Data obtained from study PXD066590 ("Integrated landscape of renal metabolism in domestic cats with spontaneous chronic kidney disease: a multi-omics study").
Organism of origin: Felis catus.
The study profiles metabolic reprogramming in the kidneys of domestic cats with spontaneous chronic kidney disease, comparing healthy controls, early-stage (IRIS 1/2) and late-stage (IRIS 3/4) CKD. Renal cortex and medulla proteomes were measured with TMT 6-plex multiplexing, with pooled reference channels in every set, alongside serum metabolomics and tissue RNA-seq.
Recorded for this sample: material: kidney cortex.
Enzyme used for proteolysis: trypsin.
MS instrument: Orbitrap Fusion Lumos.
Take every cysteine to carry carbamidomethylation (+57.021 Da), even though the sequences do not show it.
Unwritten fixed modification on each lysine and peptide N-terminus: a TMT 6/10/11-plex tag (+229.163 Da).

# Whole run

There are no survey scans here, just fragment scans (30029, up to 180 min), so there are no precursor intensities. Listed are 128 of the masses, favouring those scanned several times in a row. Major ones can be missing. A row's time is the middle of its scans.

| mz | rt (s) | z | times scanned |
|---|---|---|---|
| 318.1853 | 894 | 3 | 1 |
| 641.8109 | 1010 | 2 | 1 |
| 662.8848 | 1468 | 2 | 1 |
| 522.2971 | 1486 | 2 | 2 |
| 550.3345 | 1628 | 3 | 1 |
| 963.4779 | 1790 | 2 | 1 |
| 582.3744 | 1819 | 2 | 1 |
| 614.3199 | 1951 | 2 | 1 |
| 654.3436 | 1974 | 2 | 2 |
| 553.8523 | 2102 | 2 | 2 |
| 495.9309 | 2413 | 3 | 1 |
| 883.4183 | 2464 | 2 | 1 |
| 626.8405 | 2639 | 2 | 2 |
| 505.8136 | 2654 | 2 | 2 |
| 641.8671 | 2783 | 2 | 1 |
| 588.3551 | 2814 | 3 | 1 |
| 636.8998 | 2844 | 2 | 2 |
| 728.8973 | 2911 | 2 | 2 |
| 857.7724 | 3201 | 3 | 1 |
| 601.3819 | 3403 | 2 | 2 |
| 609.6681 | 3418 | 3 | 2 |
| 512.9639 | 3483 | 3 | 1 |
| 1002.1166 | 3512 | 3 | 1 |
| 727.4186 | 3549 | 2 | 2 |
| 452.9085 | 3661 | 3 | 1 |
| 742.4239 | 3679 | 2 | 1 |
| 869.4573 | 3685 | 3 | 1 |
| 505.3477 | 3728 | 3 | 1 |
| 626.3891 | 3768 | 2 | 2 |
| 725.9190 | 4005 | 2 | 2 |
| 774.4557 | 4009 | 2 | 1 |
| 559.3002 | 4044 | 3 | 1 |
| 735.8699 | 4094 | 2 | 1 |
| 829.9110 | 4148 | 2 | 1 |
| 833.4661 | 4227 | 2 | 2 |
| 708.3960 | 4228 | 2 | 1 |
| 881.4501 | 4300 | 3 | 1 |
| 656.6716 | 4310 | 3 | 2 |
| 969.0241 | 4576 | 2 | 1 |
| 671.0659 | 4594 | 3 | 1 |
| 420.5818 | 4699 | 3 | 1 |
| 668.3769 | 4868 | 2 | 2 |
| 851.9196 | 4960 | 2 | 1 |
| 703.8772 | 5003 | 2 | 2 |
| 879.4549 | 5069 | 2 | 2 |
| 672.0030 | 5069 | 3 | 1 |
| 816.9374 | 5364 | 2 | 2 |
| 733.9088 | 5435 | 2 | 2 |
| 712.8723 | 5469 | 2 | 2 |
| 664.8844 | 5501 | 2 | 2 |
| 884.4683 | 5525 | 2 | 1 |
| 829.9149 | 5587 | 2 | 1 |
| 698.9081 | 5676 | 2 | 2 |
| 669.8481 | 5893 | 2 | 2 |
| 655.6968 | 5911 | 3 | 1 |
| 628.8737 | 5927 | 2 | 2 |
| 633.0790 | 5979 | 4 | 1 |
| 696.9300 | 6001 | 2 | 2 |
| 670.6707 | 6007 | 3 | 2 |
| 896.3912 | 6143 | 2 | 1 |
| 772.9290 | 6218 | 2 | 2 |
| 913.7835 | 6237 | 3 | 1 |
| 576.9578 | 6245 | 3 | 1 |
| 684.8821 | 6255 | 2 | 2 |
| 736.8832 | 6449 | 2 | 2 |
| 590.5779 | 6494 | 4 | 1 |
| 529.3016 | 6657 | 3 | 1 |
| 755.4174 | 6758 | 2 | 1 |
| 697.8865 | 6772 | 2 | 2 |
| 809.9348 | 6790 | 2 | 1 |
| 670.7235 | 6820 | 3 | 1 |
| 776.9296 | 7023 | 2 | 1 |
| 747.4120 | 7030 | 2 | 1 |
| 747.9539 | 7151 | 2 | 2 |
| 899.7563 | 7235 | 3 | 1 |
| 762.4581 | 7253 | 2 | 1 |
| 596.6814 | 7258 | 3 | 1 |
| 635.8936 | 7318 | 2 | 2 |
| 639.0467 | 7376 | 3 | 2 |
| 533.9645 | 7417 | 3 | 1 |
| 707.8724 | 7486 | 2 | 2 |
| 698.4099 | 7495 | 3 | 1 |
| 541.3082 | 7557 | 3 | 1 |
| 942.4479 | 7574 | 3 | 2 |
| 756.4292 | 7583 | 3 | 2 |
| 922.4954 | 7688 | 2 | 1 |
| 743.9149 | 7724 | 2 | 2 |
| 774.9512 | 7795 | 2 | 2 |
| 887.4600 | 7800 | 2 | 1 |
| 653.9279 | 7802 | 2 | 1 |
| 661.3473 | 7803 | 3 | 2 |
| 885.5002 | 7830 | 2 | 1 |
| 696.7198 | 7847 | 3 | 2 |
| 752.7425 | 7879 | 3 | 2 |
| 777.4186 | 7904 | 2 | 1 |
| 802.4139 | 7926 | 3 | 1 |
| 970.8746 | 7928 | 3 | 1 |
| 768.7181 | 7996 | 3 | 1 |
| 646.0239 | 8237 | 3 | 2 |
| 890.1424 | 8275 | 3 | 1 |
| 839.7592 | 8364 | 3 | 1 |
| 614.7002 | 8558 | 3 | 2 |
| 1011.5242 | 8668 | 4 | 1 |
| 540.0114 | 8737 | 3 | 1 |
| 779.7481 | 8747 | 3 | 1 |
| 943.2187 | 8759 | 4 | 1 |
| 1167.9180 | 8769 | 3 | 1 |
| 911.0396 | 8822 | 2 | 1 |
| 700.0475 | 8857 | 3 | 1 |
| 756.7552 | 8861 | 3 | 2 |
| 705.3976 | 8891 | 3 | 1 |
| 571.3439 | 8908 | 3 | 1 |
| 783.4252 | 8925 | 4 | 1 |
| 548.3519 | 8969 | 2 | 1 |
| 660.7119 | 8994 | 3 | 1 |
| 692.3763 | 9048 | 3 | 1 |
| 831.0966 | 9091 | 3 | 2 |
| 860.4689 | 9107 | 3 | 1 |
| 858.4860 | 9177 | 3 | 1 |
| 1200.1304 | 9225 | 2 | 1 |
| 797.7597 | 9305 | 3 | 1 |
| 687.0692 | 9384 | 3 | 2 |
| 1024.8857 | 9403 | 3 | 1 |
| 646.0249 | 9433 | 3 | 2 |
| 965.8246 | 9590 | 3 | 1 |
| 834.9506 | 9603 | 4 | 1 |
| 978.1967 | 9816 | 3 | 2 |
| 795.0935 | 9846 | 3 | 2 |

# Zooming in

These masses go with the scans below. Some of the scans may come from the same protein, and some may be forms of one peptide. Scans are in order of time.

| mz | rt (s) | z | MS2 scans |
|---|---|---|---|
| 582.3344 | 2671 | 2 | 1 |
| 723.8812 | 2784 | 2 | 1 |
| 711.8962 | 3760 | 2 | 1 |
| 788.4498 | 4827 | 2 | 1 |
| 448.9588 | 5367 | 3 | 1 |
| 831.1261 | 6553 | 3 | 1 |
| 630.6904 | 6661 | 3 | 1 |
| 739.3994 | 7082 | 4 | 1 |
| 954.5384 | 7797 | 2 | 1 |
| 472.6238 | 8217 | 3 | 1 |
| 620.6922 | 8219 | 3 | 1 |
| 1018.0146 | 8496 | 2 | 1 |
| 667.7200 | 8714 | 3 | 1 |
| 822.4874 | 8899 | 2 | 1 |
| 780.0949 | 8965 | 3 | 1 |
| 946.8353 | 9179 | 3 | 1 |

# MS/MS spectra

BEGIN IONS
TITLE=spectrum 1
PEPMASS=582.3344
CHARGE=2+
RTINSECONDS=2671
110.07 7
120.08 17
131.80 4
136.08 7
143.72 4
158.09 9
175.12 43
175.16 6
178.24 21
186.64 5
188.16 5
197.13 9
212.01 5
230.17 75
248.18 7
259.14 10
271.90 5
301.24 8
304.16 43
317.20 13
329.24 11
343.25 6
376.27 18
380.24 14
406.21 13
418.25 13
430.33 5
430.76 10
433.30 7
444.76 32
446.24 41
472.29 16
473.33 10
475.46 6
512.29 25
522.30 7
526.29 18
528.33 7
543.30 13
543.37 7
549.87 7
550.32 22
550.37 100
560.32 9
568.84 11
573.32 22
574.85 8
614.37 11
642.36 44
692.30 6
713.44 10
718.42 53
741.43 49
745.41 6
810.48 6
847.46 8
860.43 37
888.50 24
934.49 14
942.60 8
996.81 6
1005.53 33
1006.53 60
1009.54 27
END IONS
ID: SEPVVFTR (prob. 99%)
Protein: Family with sequence similarity 114 member A2 (FAM114A2, A0ABI7X1I5)
Interpreted peaks: tag ion at 230.17; y6 at 718.42; b5 at 741.43; b4 at 642.36; y1 at 175.12; b2 at 446.24; b6 at 888.50; parent-H2O++ at 573.32; imm. F at 120.08; y3-NH3 at 406.21; a2 at 418.25; b1 at 317.20; b3 at 543.30; a4 at 614.37; a5 at 713.44; y2-NH3 at 259.14; y1-NH3 at 158.09; y7 at 847.46; y4 at 522.30

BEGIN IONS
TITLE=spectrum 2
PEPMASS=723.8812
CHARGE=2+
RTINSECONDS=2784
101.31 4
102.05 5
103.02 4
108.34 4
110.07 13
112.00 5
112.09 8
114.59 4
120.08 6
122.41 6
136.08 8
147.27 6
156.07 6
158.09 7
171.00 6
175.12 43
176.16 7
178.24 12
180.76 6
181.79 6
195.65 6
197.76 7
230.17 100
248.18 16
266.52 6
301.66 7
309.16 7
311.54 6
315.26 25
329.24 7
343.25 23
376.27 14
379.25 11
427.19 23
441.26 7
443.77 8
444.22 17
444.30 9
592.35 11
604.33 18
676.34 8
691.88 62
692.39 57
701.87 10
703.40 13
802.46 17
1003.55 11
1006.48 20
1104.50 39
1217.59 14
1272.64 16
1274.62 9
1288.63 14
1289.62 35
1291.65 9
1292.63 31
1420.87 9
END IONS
ID: ITCVVSNPGDR (prob. 99%)
Protein: Ig-like domain-containing protein (LOC102902050, A0ABI7XRV1)
Interpreted peaks: tag ion at 230.17; y1 at 175.12; y10 at 1104.50; a1 at 315.26; y4-NH3 at 427.19; b1 at 343.25; b3 at 604.33; b5 at 802.46; y4 at 444.22; b10 at 1272.64; b4 at 703.40; b7 at 1003.55; b2 at 444.30; imm. R-NH3 at 112.09; y1-NH3 at 158.09

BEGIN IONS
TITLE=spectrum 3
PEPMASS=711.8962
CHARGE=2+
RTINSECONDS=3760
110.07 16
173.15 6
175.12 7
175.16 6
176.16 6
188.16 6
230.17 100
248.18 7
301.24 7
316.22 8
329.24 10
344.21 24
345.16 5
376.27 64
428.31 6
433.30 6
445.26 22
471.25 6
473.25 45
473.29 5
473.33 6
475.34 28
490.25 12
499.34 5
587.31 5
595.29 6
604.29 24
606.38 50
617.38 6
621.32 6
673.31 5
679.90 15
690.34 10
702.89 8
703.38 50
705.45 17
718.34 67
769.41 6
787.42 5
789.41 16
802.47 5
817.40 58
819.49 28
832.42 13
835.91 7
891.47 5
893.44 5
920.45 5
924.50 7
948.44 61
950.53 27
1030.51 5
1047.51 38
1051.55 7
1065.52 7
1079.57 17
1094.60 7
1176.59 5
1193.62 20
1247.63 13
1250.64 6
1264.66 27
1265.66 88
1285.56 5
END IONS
ID: NEMNVMVK (prob. 99%)
Protein: Inositol-1-monophosphatase (IMPA1, A0ABI7W7E2)
Interpreted peaks: tag ion at 230.17; b4 at 718.34; y1 at 376.27; b6 at 948.44; b5 at 817.40; y3 at 606.38; parent-NH3++ at 703.38; b2 at 473.25; b7 at 1047.51; y5 at 819.49; y2 at 475.34; y6 at 950.53; b1 at 344.21; b3 at 604.29; a2 at 445.26; y4 at 705.45; y7 at 1079.57; a5 at 789.41; a4 at 690.34; a1 at 316.22; parent-H2O++ at 702.89; y5-NH3 at 802.47; a6 at 920.45; int MNV at 345.16

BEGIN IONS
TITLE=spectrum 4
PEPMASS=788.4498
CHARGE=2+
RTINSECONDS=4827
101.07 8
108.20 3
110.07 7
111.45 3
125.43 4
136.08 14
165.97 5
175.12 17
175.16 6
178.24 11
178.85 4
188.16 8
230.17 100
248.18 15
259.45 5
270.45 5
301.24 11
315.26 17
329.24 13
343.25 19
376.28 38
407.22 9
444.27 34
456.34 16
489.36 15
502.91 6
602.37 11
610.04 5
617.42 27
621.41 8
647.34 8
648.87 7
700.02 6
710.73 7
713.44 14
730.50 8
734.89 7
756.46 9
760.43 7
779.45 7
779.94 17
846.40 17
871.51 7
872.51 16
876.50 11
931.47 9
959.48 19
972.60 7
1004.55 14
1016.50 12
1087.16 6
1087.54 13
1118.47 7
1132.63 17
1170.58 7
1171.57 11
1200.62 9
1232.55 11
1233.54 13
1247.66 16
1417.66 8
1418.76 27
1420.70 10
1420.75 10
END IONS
ID: VDCANGIGALK (prob. 99%)
Protein: Phosphoacetylglucosamine mutase (PGM3, A0ABI7XB34)
Interpreted peaks: tag ion at 230.17; y1 at 376.28; b2 at 444.27; y4 at 617.42; b7 at 959.48; y9 at 1132.63; b6 at 846.40; parent-NH3++ at 779.94; y10 at 1247.66; y2 at 489.36; b9 at 1087.54; b1 at 329.24; b8 at 1016.50; a1 at 301.24; b10 at 1200.62; y5 at 730.50; y8 at 972.60

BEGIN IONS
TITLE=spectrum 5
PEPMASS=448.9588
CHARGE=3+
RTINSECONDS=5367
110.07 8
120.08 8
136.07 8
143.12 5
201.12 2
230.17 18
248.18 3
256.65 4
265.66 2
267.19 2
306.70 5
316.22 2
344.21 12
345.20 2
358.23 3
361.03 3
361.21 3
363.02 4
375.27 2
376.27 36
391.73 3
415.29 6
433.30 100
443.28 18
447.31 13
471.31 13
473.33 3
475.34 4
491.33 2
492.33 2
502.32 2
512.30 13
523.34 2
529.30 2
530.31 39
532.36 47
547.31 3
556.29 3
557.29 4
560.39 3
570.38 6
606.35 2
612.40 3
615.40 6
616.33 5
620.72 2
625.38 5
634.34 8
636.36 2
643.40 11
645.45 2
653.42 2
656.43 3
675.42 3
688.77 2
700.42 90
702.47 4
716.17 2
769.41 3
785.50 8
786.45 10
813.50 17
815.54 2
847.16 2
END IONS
ID: NVSIGIVGK (prob. 99%)
Protein: Proteasome subunit alpha type-1 (PSMA1, A0ABI7YPY2)
Interpreted peaks: y2 at 433.30; b5 at 700.42; y3 at 532.36; b3 at 530.31; y1 at 376.27; b2 at 443.28; tag ion at 230.17; b6 at 813.50; b3-H2O at 512.30; b1 at 344.21; b4 at 643.40; a6 at 785.50; a2 at 415.29; a4 at 615.40; b4-H2O at 625.38; y5 at 702.47; y8-H2O++ at 492.33; y4 at 645.45; int SI at 201.12; a3 at 502.32; a1 at 316.22

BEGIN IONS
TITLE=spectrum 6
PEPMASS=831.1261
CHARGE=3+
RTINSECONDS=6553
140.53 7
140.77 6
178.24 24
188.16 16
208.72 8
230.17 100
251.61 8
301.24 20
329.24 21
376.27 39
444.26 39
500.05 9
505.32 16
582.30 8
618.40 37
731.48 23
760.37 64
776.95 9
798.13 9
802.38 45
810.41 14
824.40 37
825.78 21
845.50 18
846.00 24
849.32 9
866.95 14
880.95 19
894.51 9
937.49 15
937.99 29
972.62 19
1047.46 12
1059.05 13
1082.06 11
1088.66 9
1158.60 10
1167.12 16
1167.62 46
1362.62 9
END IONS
ID: VDNEDMNKDQILLEK (prob. 99%)
Protein: Septin (SEPTIN2, A0ABI7XG04)
Interpreted peaks: tag ion at 230.17; b9++ at 760.37; b5 at 802.38; b2 at 444.26; y1 at 376.27; b10++ at 824.40; y3 at 618.40; b12++ isotope at 937.99; y10++ isotope at 846.00; y4 at 731.48; b1 at 329.24; a1 at 301.24; y6 at 972.62; b11++ at 880.95; y10++ at 845.50; y2 at 505.32; b12++ at 937.49; b7 at 1047.46; y14++ at 1082.06

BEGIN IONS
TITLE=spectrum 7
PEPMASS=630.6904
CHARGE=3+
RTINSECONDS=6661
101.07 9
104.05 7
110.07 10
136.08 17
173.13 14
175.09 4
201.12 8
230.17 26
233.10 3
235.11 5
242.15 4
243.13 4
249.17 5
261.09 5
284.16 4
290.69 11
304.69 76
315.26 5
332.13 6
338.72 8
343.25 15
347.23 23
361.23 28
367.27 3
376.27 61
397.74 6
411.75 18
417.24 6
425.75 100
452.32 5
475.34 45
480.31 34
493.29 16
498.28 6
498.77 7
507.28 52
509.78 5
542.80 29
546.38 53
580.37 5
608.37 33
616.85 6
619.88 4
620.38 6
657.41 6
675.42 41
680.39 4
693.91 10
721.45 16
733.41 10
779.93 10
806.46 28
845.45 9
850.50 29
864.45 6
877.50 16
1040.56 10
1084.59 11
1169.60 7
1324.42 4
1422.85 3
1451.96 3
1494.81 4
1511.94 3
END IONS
ID: IHQIEYAMEAVK (prob. 99%)
Protein: Proteasome subunit alpha type-1 (PSMA1, A0ABI7YPY2)
Interpreted peaks: b5++ at 425.75; b3++ at 304.69; y1 at 376.27; y3 at 546.38; b6++ at 507.28; y2 at 475.34; y4 at 675.42; b2 at 480.31; b3 at 608.37; b7++ at 542.80; b5 at 850.50; b4++ at 361.23; y5 at 806.46; tag ion at 230.17; imm. Y at 136.08; y6 at 877.50; b4 at 721.45; b1 at 343.25; b7 at 1084.59; imm. H at 110.07; y7 at 1040.56; imm. Q at 101.07; y8 at 1169.60; b6-NH3++ at 498.77; imm. M at 104.05; y4-H2O at 657.41; b5-NH3++ at 417.24; int AME at 332.13; b6-H2O++ at 498.28; int ME at 261.09; a1 at 315.26; a2 at 452.32; a3 at 580.37; int YA at 235.11; int IE at 243.13; int QI at 242.15; int ME-CO at 233.10

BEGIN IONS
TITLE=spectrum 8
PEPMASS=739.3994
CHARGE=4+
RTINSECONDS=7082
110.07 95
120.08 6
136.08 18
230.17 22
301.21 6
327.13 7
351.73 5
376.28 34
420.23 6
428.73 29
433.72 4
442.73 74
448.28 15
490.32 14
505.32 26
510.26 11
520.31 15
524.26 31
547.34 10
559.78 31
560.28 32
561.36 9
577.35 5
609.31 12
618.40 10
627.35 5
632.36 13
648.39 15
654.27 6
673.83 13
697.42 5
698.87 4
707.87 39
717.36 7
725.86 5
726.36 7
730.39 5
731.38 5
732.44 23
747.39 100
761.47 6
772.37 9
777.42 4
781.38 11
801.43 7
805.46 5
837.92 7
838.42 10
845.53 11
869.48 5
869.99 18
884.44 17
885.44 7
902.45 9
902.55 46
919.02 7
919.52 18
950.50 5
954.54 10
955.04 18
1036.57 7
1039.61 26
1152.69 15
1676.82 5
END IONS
ID: AFPSDHYAVESQLQLHGLNIEK (prob. 99%)
Protein: Kynureninase (KYNU, A0ABI7ZBI4)
Interpreted peaks: b5 at 747.39; imm. H at 110.07; b6++ at 442.73; y6 at 902.55; y1 at 376.28; b8++ isotope at 560.28; b7++ at 524.26; b8++ at 559.78; y2 at 505.32; y7 at 1039.61; y4 at 732.44; tag ion at 230.17; imm. Y at 136.08; y15++ isotope at 955.04; b6 at 884.44; y8 at 1152.69; y7++ at 520.31; b2 at 448.28; b10++ at 673.83; b4 at 632.36; b9++ at 609.31; y5 at 845.53; b12++ at 781.38; y15++ at 954.54; b13++ isotope at 838.42; y3 at 618.40; b12-H2O++ at 772.37; b13++ at 837.92; y14++ at 919.02; b1 at 301.21; imm. F at 120.08; y10++ at 697.42; y13++ at 869.48; b6-H2O++ at 433.72

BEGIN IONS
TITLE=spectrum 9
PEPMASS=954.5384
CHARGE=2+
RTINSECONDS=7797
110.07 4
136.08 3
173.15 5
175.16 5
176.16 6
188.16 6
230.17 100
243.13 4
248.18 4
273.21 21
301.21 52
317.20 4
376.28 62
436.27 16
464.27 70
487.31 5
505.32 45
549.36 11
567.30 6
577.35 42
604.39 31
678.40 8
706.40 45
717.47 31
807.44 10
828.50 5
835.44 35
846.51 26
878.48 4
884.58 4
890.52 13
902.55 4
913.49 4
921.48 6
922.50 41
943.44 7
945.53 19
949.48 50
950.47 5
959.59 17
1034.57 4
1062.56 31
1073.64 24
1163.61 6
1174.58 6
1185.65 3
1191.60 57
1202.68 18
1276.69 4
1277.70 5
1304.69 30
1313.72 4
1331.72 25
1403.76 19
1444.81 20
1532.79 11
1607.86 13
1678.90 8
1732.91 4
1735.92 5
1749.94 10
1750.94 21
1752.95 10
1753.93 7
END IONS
ID: AYIEENLELVEK (prob. 99%)
Protein: C-1-tetrahydrofolate synthase, cytoplasmic (MTHFD1, A0ABI8A560)
Interpreted peaks: tag ion at 230.17; b2 at 464.27; y1 at 376.28; b8 at 1191.60; b1 at 301.21; b6 at 949.48; y2 at 505.32; b4 at 706.40; b3 at 577.35; b5 at 835.44; y4 at 717.47; b7 at 1062.56; y3 at 604.39; b9 at 1304.69; y5 at 846.51; y9 at 1331.72; y7 at 1073.64; a1 at 273.21; y10 at 1444.81; parent-H2O++ at 945.53; b10 at 1403.76; y8 at 1202.68; y6 at 959.59; a2 at 436.27; y11 at 1607.86; b11 at 1532.79; a3 at 549.36; a5 at 807.44; a4 at 678.40; b8-NH3 at 1174.58; a6 at 921.48; a8 at 1163.61; y5-H2O at 828.50; y2-H2O at 487.31; a9 isotope at 1277.70; a7 at 1034.57; y9-H2O at 1313.72; int IE at 243.13; a9 at 1276.69; imm. Y at 136.08; y8-NH3 at 1185.65

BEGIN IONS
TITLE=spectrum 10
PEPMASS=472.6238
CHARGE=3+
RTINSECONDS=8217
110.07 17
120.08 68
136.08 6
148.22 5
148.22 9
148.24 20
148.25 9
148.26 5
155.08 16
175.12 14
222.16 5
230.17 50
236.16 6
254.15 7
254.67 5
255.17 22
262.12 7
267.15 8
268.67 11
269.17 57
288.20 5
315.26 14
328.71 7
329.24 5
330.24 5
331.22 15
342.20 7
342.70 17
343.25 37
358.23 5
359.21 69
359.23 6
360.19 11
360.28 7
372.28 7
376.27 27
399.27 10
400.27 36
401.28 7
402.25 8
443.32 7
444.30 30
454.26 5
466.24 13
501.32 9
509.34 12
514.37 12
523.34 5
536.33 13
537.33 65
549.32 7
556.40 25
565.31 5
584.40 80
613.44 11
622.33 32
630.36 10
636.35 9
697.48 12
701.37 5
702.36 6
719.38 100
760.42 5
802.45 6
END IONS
ID: LQLIPGVSGFR (prob. 99%)
Protein: Kynureninase (KYNU, A0ABI7ZBI4)
Interpreted peaks: y7 at 719.38; b3 at 584.40; imm. F at 120.08; tag ion at 230.17; b1 at 343.25; y6 at 622.33; a3 at 556.40; a1 at 315.26; y1 at 175.12; y4 at 466.24; b4 at 697.48; y7++ at 360.19; a2 at 443.32; int PGV at 254.15; y7-NH3 at 702.36; y5 at 565.31; y7-H2O at 701.37

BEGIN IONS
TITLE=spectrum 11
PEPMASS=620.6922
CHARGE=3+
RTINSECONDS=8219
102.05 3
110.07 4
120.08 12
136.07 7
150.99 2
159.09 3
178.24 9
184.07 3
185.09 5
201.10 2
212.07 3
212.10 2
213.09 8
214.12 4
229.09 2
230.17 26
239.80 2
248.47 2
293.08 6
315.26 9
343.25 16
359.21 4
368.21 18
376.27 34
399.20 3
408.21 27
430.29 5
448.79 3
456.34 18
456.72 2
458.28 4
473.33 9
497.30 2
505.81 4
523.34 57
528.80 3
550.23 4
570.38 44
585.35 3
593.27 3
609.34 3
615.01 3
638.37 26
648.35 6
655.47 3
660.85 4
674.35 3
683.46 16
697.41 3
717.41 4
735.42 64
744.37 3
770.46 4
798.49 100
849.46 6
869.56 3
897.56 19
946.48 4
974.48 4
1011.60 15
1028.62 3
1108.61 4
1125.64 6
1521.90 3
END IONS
ID: LINLDVNNPDFK (prob. 99%)
Protein: RNA transcription, translation and transport factor protein (RTRAF, A0ABI7WF16)
Interpreted peaks: b5 at 798.49; y4 at 735.42; y2 at 523.34; b3 at 570.38; y1 at 376.27; y3 at 638.37; tag ion at 230.17; b6 at 897.56; b2 at 456.34; y4++ at 368.21; b4 at 683.46; b1 at 343.25; b7 at 1011.60; imm. F at 120.08; a1 at 315.26; int PD at 213.09; y5 at 849.46; b8 at 1125.64; int PD-CO at 185.09; y4-H2O at 717.41; b8-NH3 at 1108.61; int VN at 214.12; y4-H2O++ at 359.21; y6-NH3 at 946.48; parent-NH3+++ at 615.01; a4 at 655.47; a6 at 869.56; int NN-CO at 201.10; int NN at 229.09; int NP at 212.10

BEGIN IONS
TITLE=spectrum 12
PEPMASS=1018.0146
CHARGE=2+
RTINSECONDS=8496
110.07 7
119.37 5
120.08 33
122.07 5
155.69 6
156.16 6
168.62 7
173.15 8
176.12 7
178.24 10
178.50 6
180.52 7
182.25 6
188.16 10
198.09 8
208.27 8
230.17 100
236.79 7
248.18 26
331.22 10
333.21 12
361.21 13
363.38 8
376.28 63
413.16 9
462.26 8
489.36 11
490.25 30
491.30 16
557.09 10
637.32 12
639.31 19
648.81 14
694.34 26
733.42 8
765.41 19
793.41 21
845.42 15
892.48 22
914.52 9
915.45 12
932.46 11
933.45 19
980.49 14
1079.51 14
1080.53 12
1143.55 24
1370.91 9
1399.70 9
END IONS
ID: MEFGVVYSCLEDK (prob. 99%)
Protein: Inositol-1-monophosphatase (IMPA1, A0ABI7W7E2)
Interpreted peaks: tag ion at 230.17; y1 at 376.28; imm. F at 120.08; b2 at 490.25; b4 at 694.34; y7 at 1143.55; b6 at 892.48; b5 at 793.41; a5 at 765.41; y2 at 491.30; y6 at 980.49; b1 at 361.21; a1 at 333.21; b3 at 637.32; y4 at 733.42; a2 at 462.26

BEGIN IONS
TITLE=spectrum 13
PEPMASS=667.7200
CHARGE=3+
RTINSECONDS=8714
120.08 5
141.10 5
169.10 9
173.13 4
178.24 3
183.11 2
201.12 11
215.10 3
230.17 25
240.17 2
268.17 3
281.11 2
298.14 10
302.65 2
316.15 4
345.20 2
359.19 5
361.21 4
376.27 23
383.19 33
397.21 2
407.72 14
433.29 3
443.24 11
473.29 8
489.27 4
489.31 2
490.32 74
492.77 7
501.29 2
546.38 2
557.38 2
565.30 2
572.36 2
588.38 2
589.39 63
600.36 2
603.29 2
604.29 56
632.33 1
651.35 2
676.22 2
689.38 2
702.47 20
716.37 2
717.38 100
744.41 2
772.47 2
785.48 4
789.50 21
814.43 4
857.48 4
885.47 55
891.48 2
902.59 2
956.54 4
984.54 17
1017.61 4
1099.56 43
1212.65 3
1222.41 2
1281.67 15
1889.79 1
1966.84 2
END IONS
ID: MQDLPAVDLSLVNK (prob. 99%)
Protein: Kynureninase (KYNU, A0ABI7ZBI4)
Interpreted peaks: b4 at 717.38; y2 at 490.32; y3 at 589.39; b3 at 604.29; b6 at 885.47; b8 at 1099.56; int PAVD at 383.19; tag ion at 230.17; y1 at 376.27; y5 at 789.50; y4 at 702.47; b7 at 984.54; b10-H2O at 1281.67; int LS at 201.12; int DLS-H2O at 298.14; int PA at 169.10; y2-NH3 at 473.29; int PA-CO at 141.10; y7 at 1017.61; b2 at 489.27; int DLS at 316.15; b5 at 814.43; int LS-CO at 173.13; a7 at 956.54; a6 at 857.48; b1 at 361.21; int VD at 215.10; int PAV at 268.17; b9 at 1212.65; int DLPA at 397.21; y6 at 902.59; int LS-H2O at 183.11; y3-NH3 at 572.36; a4 at 689.38; y5-NH3 at 772.47

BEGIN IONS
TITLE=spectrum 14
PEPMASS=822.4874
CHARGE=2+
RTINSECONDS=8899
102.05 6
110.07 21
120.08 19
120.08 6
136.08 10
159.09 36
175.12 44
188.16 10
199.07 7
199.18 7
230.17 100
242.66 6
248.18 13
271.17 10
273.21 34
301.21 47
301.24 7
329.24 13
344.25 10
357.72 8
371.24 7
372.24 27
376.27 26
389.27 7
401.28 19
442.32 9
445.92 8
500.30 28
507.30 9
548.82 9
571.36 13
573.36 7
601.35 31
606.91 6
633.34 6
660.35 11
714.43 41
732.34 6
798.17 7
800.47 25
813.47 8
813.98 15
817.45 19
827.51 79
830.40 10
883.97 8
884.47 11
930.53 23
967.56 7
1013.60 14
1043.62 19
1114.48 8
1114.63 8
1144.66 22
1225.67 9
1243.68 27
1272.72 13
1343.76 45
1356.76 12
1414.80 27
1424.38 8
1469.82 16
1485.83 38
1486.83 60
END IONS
ID: AAQTLLWTELIR (prob. 99%)
Protein: NADH dehydrogenase [ubiquinone] iron-sulfur protein 8, mitochondrial (NDUFS8, A0ABI8AIX6)
Interpreted peaks: tag ion at 230.17; b6 at 827.51; b1 at 301.21; y11 at 1343.76; y1 at 175.12; b5 at 714.43; imm. W at 159.09; a1 at 273.21; b4 at 601.35; b3 at 500.30; b2 at 372.24; b9 at 1243.68; y7 at 930.53; y9 at 1144.66; y6 at 817.45; y8 at 1043.62; y3 at 401.28; parent-NH3++ at 813.98; b7 at 1013.60; y10 at 1272.72; b10 at 1356.76; y2-NH3 at 271.17; a2 at 344.25; b9-H2O at 1225.67; parent-H2O++ at 813.47; b8 at 1114.63; a4 at 573.36; imm. E at 102.05

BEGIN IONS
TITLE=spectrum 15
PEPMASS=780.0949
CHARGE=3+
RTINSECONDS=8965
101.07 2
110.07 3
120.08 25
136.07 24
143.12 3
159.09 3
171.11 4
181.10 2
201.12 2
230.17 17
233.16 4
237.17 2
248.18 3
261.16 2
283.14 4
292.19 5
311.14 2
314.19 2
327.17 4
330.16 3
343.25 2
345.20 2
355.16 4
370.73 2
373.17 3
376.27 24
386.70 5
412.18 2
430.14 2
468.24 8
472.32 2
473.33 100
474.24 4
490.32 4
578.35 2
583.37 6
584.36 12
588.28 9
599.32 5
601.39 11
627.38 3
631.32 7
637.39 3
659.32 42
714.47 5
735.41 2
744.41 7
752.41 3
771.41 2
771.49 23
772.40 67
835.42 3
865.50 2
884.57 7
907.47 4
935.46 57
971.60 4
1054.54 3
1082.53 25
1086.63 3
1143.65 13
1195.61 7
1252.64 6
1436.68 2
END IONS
ID: DENAIYFLGN(+0.98)SLGLQPK (prob. 99%)
Protein: Kynureninase (KYNU, A0ABI7ZBI4)
Interpreted peaks: y2 at 473.33; b5 at 772.40; b6 at 935.46; b4 at 659.32; imm. F at 120.08; b7 at 1082.53; imm. Y at 136.07; y1 at 376.27; y5 at 771.49; tag ion at 230.17; y9 at 1143.65; y3-NH3 at 584.36; y3 at 601.39; b3 at 588.28; a5 at 744.41; a4 at 631.32; b8 at 1195.61; y6 at 884.57; y3-H2O at 583.37; b9 at 1252.64; y4 at 714.47; a6 at 907.47; y7 at 971.60; b2 at 474.24; int LG at 171.11; int YF-CO at 283.14; int FL-CO at 233.16; a7 at 1054.54; y8 at 1086.63; int LGN(+0.98)S at 373.17; int LG-CO at 143.12; int YF at 311.14; imm. Q at 101.07; b1 at 345.20; b11-H2O at 1436.68; int FL at 261.16; int SL at 201.12; y2++ at 237.17

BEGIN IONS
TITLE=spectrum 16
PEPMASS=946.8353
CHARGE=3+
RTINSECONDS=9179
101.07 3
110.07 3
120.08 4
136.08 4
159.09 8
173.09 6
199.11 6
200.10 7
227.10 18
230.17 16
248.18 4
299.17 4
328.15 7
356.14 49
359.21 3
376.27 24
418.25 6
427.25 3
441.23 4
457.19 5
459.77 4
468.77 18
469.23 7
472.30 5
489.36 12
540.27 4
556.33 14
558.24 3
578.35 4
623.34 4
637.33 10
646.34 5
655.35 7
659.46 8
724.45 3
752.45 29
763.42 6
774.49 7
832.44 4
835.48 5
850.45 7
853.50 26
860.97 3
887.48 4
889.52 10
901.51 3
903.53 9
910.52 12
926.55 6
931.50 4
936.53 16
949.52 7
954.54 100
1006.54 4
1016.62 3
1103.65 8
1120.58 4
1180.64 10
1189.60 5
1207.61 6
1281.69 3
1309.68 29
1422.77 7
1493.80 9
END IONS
ID: EIFGSSVGNSWQDVSLEDGLLK (prob. 99%)
Protein: Large ribosomal subunit protein mL50 (MRPL50, A0ABI7WM31)
Interpreted peaks: y1 at 376.27; tag ion at 230.17; y2 at 489.36; y6 at 903.53; imm. W at 159.09; y4 at 659.46; y8 at 1103.65; b7 at 949.52; b6 at 850.45; y5 at 774.49; b10 at 1207.61; b5 at 763.42; b10-H2O at 1189.60; b2 at 472.30; b9 at 1120.58; b8 at 1006.54; b6-H2O at 832.44; imm. F at 120.08; b7-H2O at 931.50; imm. Q at 101.07; b1 at 359.21; y7 at 1016.62

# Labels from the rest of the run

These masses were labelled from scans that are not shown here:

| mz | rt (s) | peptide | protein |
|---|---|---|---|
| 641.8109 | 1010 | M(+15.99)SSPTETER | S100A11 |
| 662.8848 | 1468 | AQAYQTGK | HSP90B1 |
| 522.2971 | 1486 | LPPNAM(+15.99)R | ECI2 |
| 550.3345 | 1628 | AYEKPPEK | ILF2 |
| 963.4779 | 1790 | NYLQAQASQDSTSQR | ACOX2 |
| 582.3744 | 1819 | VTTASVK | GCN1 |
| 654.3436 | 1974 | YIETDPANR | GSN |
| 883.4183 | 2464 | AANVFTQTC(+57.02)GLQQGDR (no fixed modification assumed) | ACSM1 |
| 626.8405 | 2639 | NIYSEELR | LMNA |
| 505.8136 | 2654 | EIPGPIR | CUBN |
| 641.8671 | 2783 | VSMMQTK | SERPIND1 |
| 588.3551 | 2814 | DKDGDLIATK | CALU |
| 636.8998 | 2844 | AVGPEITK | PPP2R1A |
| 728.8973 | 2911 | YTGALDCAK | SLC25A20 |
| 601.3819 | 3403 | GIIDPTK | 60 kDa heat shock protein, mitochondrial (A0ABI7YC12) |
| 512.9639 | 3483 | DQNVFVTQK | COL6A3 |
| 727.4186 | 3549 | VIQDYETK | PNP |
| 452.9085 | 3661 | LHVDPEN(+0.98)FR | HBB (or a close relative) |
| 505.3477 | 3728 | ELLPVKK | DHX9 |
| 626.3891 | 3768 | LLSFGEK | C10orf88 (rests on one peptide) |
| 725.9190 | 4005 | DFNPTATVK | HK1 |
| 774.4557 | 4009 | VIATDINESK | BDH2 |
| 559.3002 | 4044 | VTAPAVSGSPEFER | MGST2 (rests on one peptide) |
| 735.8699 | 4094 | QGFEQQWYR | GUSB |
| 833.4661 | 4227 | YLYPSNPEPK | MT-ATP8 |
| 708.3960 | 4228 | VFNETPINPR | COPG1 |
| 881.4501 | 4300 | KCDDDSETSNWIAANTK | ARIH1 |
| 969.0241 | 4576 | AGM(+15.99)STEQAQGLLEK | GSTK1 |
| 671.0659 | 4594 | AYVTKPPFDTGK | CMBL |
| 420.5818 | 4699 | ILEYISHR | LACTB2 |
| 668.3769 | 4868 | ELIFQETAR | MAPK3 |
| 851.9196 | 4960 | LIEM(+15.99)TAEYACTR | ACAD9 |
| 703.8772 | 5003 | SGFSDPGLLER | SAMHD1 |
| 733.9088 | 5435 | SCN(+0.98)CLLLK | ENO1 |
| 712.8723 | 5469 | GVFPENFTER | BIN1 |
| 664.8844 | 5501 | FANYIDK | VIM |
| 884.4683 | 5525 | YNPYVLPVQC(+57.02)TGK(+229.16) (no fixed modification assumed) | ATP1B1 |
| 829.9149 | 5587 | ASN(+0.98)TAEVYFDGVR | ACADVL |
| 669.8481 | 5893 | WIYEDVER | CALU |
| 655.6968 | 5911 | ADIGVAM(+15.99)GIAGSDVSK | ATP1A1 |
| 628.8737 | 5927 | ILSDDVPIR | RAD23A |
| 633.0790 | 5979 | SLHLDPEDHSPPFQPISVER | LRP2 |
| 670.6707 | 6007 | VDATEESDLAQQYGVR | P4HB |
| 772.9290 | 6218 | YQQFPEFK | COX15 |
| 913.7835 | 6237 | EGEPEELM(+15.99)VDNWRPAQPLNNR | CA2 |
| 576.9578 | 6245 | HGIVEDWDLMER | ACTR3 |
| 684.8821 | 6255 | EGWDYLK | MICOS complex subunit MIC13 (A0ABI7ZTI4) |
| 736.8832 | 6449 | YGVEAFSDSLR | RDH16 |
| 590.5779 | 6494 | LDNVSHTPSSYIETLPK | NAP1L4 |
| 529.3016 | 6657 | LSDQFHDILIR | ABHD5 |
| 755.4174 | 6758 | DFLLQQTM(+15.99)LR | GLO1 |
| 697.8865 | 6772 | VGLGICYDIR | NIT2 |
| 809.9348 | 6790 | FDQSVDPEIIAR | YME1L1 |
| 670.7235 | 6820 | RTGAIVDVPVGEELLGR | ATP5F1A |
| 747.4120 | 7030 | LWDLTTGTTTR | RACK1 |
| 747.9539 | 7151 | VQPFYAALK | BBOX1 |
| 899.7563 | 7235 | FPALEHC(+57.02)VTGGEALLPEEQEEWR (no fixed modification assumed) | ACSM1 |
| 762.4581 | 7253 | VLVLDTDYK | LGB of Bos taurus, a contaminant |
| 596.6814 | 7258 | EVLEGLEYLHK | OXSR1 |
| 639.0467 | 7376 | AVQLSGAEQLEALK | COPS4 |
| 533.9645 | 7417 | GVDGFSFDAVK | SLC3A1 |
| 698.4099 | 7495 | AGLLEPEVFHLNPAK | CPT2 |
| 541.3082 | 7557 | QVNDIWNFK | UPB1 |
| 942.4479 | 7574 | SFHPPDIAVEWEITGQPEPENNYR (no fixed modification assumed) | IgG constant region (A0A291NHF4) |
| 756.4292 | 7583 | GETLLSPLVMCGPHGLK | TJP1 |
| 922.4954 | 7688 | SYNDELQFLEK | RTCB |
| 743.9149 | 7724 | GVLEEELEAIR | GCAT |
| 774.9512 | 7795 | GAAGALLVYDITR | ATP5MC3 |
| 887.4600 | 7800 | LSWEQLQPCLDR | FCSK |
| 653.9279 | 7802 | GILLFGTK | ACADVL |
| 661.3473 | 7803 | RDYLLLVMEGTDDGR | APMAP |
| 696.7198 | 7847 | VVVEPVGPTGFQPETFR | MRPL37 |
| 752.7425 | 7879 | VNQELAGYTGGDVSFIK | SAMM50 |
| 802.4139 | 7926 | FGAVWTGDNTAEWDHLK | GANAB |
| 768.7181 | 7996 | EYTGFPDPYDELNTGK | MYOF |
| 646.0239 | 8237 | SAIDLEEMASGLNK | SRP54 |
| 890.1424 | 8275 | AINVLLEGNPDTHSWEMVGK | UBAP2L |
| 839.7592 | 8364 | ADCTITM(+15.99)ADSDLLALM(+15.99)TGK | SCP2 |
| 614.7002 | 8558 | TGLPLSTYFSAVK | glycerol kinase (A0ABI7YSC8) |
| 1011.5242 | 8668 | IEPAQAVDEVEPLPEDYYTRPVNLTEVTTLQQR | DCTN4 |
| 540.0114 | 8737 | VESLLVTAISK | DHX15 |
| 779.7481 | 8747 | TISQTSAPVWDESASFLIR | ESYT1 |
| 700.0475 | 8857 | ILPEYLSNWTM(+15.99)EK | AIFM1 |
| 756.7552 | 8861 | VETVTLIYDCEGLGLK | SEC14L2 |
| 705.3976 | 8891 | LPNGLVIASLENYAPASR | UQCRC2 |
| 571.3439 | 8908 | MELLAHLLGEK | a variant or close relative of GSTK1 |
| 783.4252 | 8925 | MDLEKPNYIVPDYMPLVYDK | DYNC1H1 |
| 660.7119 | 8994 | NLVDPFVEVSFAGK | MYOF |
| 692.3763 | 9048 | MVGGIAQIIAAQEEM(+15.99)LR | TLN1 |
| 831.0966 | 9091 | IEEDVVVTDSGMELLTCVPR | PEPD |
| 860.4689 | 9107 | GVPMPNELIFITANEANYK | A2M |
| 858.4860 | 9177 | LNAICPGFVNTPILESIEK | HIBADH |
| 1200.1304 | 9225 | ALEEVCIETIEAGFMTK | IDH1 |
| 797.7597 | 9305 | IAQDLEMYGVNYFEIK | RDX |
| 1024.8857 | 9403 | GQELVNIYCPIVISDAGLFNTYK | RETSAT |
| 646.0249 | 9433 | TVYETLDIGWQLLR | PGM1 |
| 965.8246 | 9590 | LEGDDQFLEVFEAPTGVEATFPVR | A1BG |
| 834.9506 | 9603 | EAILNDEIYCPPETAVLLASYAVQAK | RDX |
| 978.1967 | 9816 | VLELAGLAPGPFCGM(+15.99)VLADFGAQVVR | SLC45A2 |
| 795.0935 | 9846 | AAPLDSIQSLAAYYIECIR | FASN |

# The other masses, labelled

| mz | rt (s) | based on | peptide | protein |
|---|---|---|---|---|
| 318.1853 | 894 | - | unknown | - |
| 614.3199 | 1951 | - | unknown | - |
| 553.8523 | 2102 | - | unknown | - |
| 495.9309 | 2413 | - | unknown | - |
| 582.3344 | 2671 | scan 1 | SEPVVFTR | FAM114A2 |
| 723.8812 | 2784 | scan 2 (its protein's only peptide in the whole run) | ITCVVSNPGDR | Ig-like domain-containing protein (A0ABI7XRV1) (rests on one peptide) |
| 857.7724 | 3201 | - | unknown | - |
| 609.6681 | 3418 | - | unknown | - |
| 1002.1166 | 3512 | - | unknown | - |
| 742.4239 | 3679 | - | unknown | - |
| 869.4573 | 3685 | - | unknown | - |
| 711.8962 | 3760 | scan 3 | NEMNVMVK | IMPA1 |
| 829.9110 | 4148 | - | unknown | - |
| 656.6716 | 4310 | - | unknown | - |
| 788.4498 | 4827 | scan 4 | VDCANGIGALK | PGM3 |
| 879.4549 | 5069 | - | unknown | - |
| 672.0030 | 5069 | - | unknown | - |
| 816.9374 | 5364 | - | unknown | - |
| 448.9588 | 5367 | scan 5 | NVSIGIVGK | PSMA1 |
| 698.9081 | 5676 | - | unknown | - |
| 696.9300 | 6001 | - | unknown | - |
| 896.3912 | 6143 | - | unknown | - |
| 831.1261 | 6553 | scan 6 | VDNEDMNKDQILLEK | SEPTIN2 |
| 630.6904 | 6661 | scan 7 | IHQIEYAMEAVK | PSMA1 |
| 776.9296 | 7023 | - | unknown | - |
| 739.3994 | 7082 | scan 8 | AFPSDHYAVESQLQLHGLNIEK | KYNU |
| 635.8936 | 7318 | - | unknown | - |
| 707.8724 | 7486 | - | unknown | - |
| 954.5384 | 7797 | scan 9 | AYIEENLELVEK | MTHFD1 |
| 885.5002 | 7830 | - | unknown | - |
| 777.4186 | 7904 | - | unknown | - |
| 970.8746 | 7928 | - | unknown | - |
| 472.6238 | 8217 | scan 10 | LQLIPGVSGFR | KYNU |
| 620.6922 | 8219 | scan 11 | LINLDVNNPDFK | RTRAF |
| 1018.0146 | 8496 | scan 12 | MEFGVVYSCLEDK | IMPA1 |
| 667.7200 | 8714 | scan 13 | MQDLPAVDLSLVNK | KYNU |
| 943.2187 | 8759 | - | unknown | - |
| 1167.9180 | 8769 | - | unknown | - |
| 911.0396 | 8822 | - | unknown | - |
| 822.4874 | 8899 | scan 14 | AAQTLLWTELIR | NDUFS8 |
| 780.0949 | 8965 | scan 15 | DENAIYFLGN(+0.98)SLGLQPK | KYNU |
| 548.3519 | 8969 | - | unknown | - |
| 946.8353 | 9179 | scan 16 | EIFGSSVGNSWQDVSLEDGLLK | MRPL50 |
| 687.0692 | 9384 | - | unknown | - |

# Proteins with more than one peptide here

- Scans 3 and 12: 2 peptides of Inositol-1-monophosphatase (IMPA1, A0ABI7W7E2). These scans cover residues 69-76 and 157-169 of its 317 residues.
- Scans 5 and 7: 2 peptides of Proteasome subunit alpha type-1 (PSMA1, A0ABI7YPY2). These scans cover residues 75-86 and 265-273 of its 319 residues.
- Scans 8, 10, 13 and 15: 4 peptides of Kynureninase (KYNU, A0ABI7ZBI4). These scans cover residues 51-81, 164-185 and 320-330 of its 469 residues.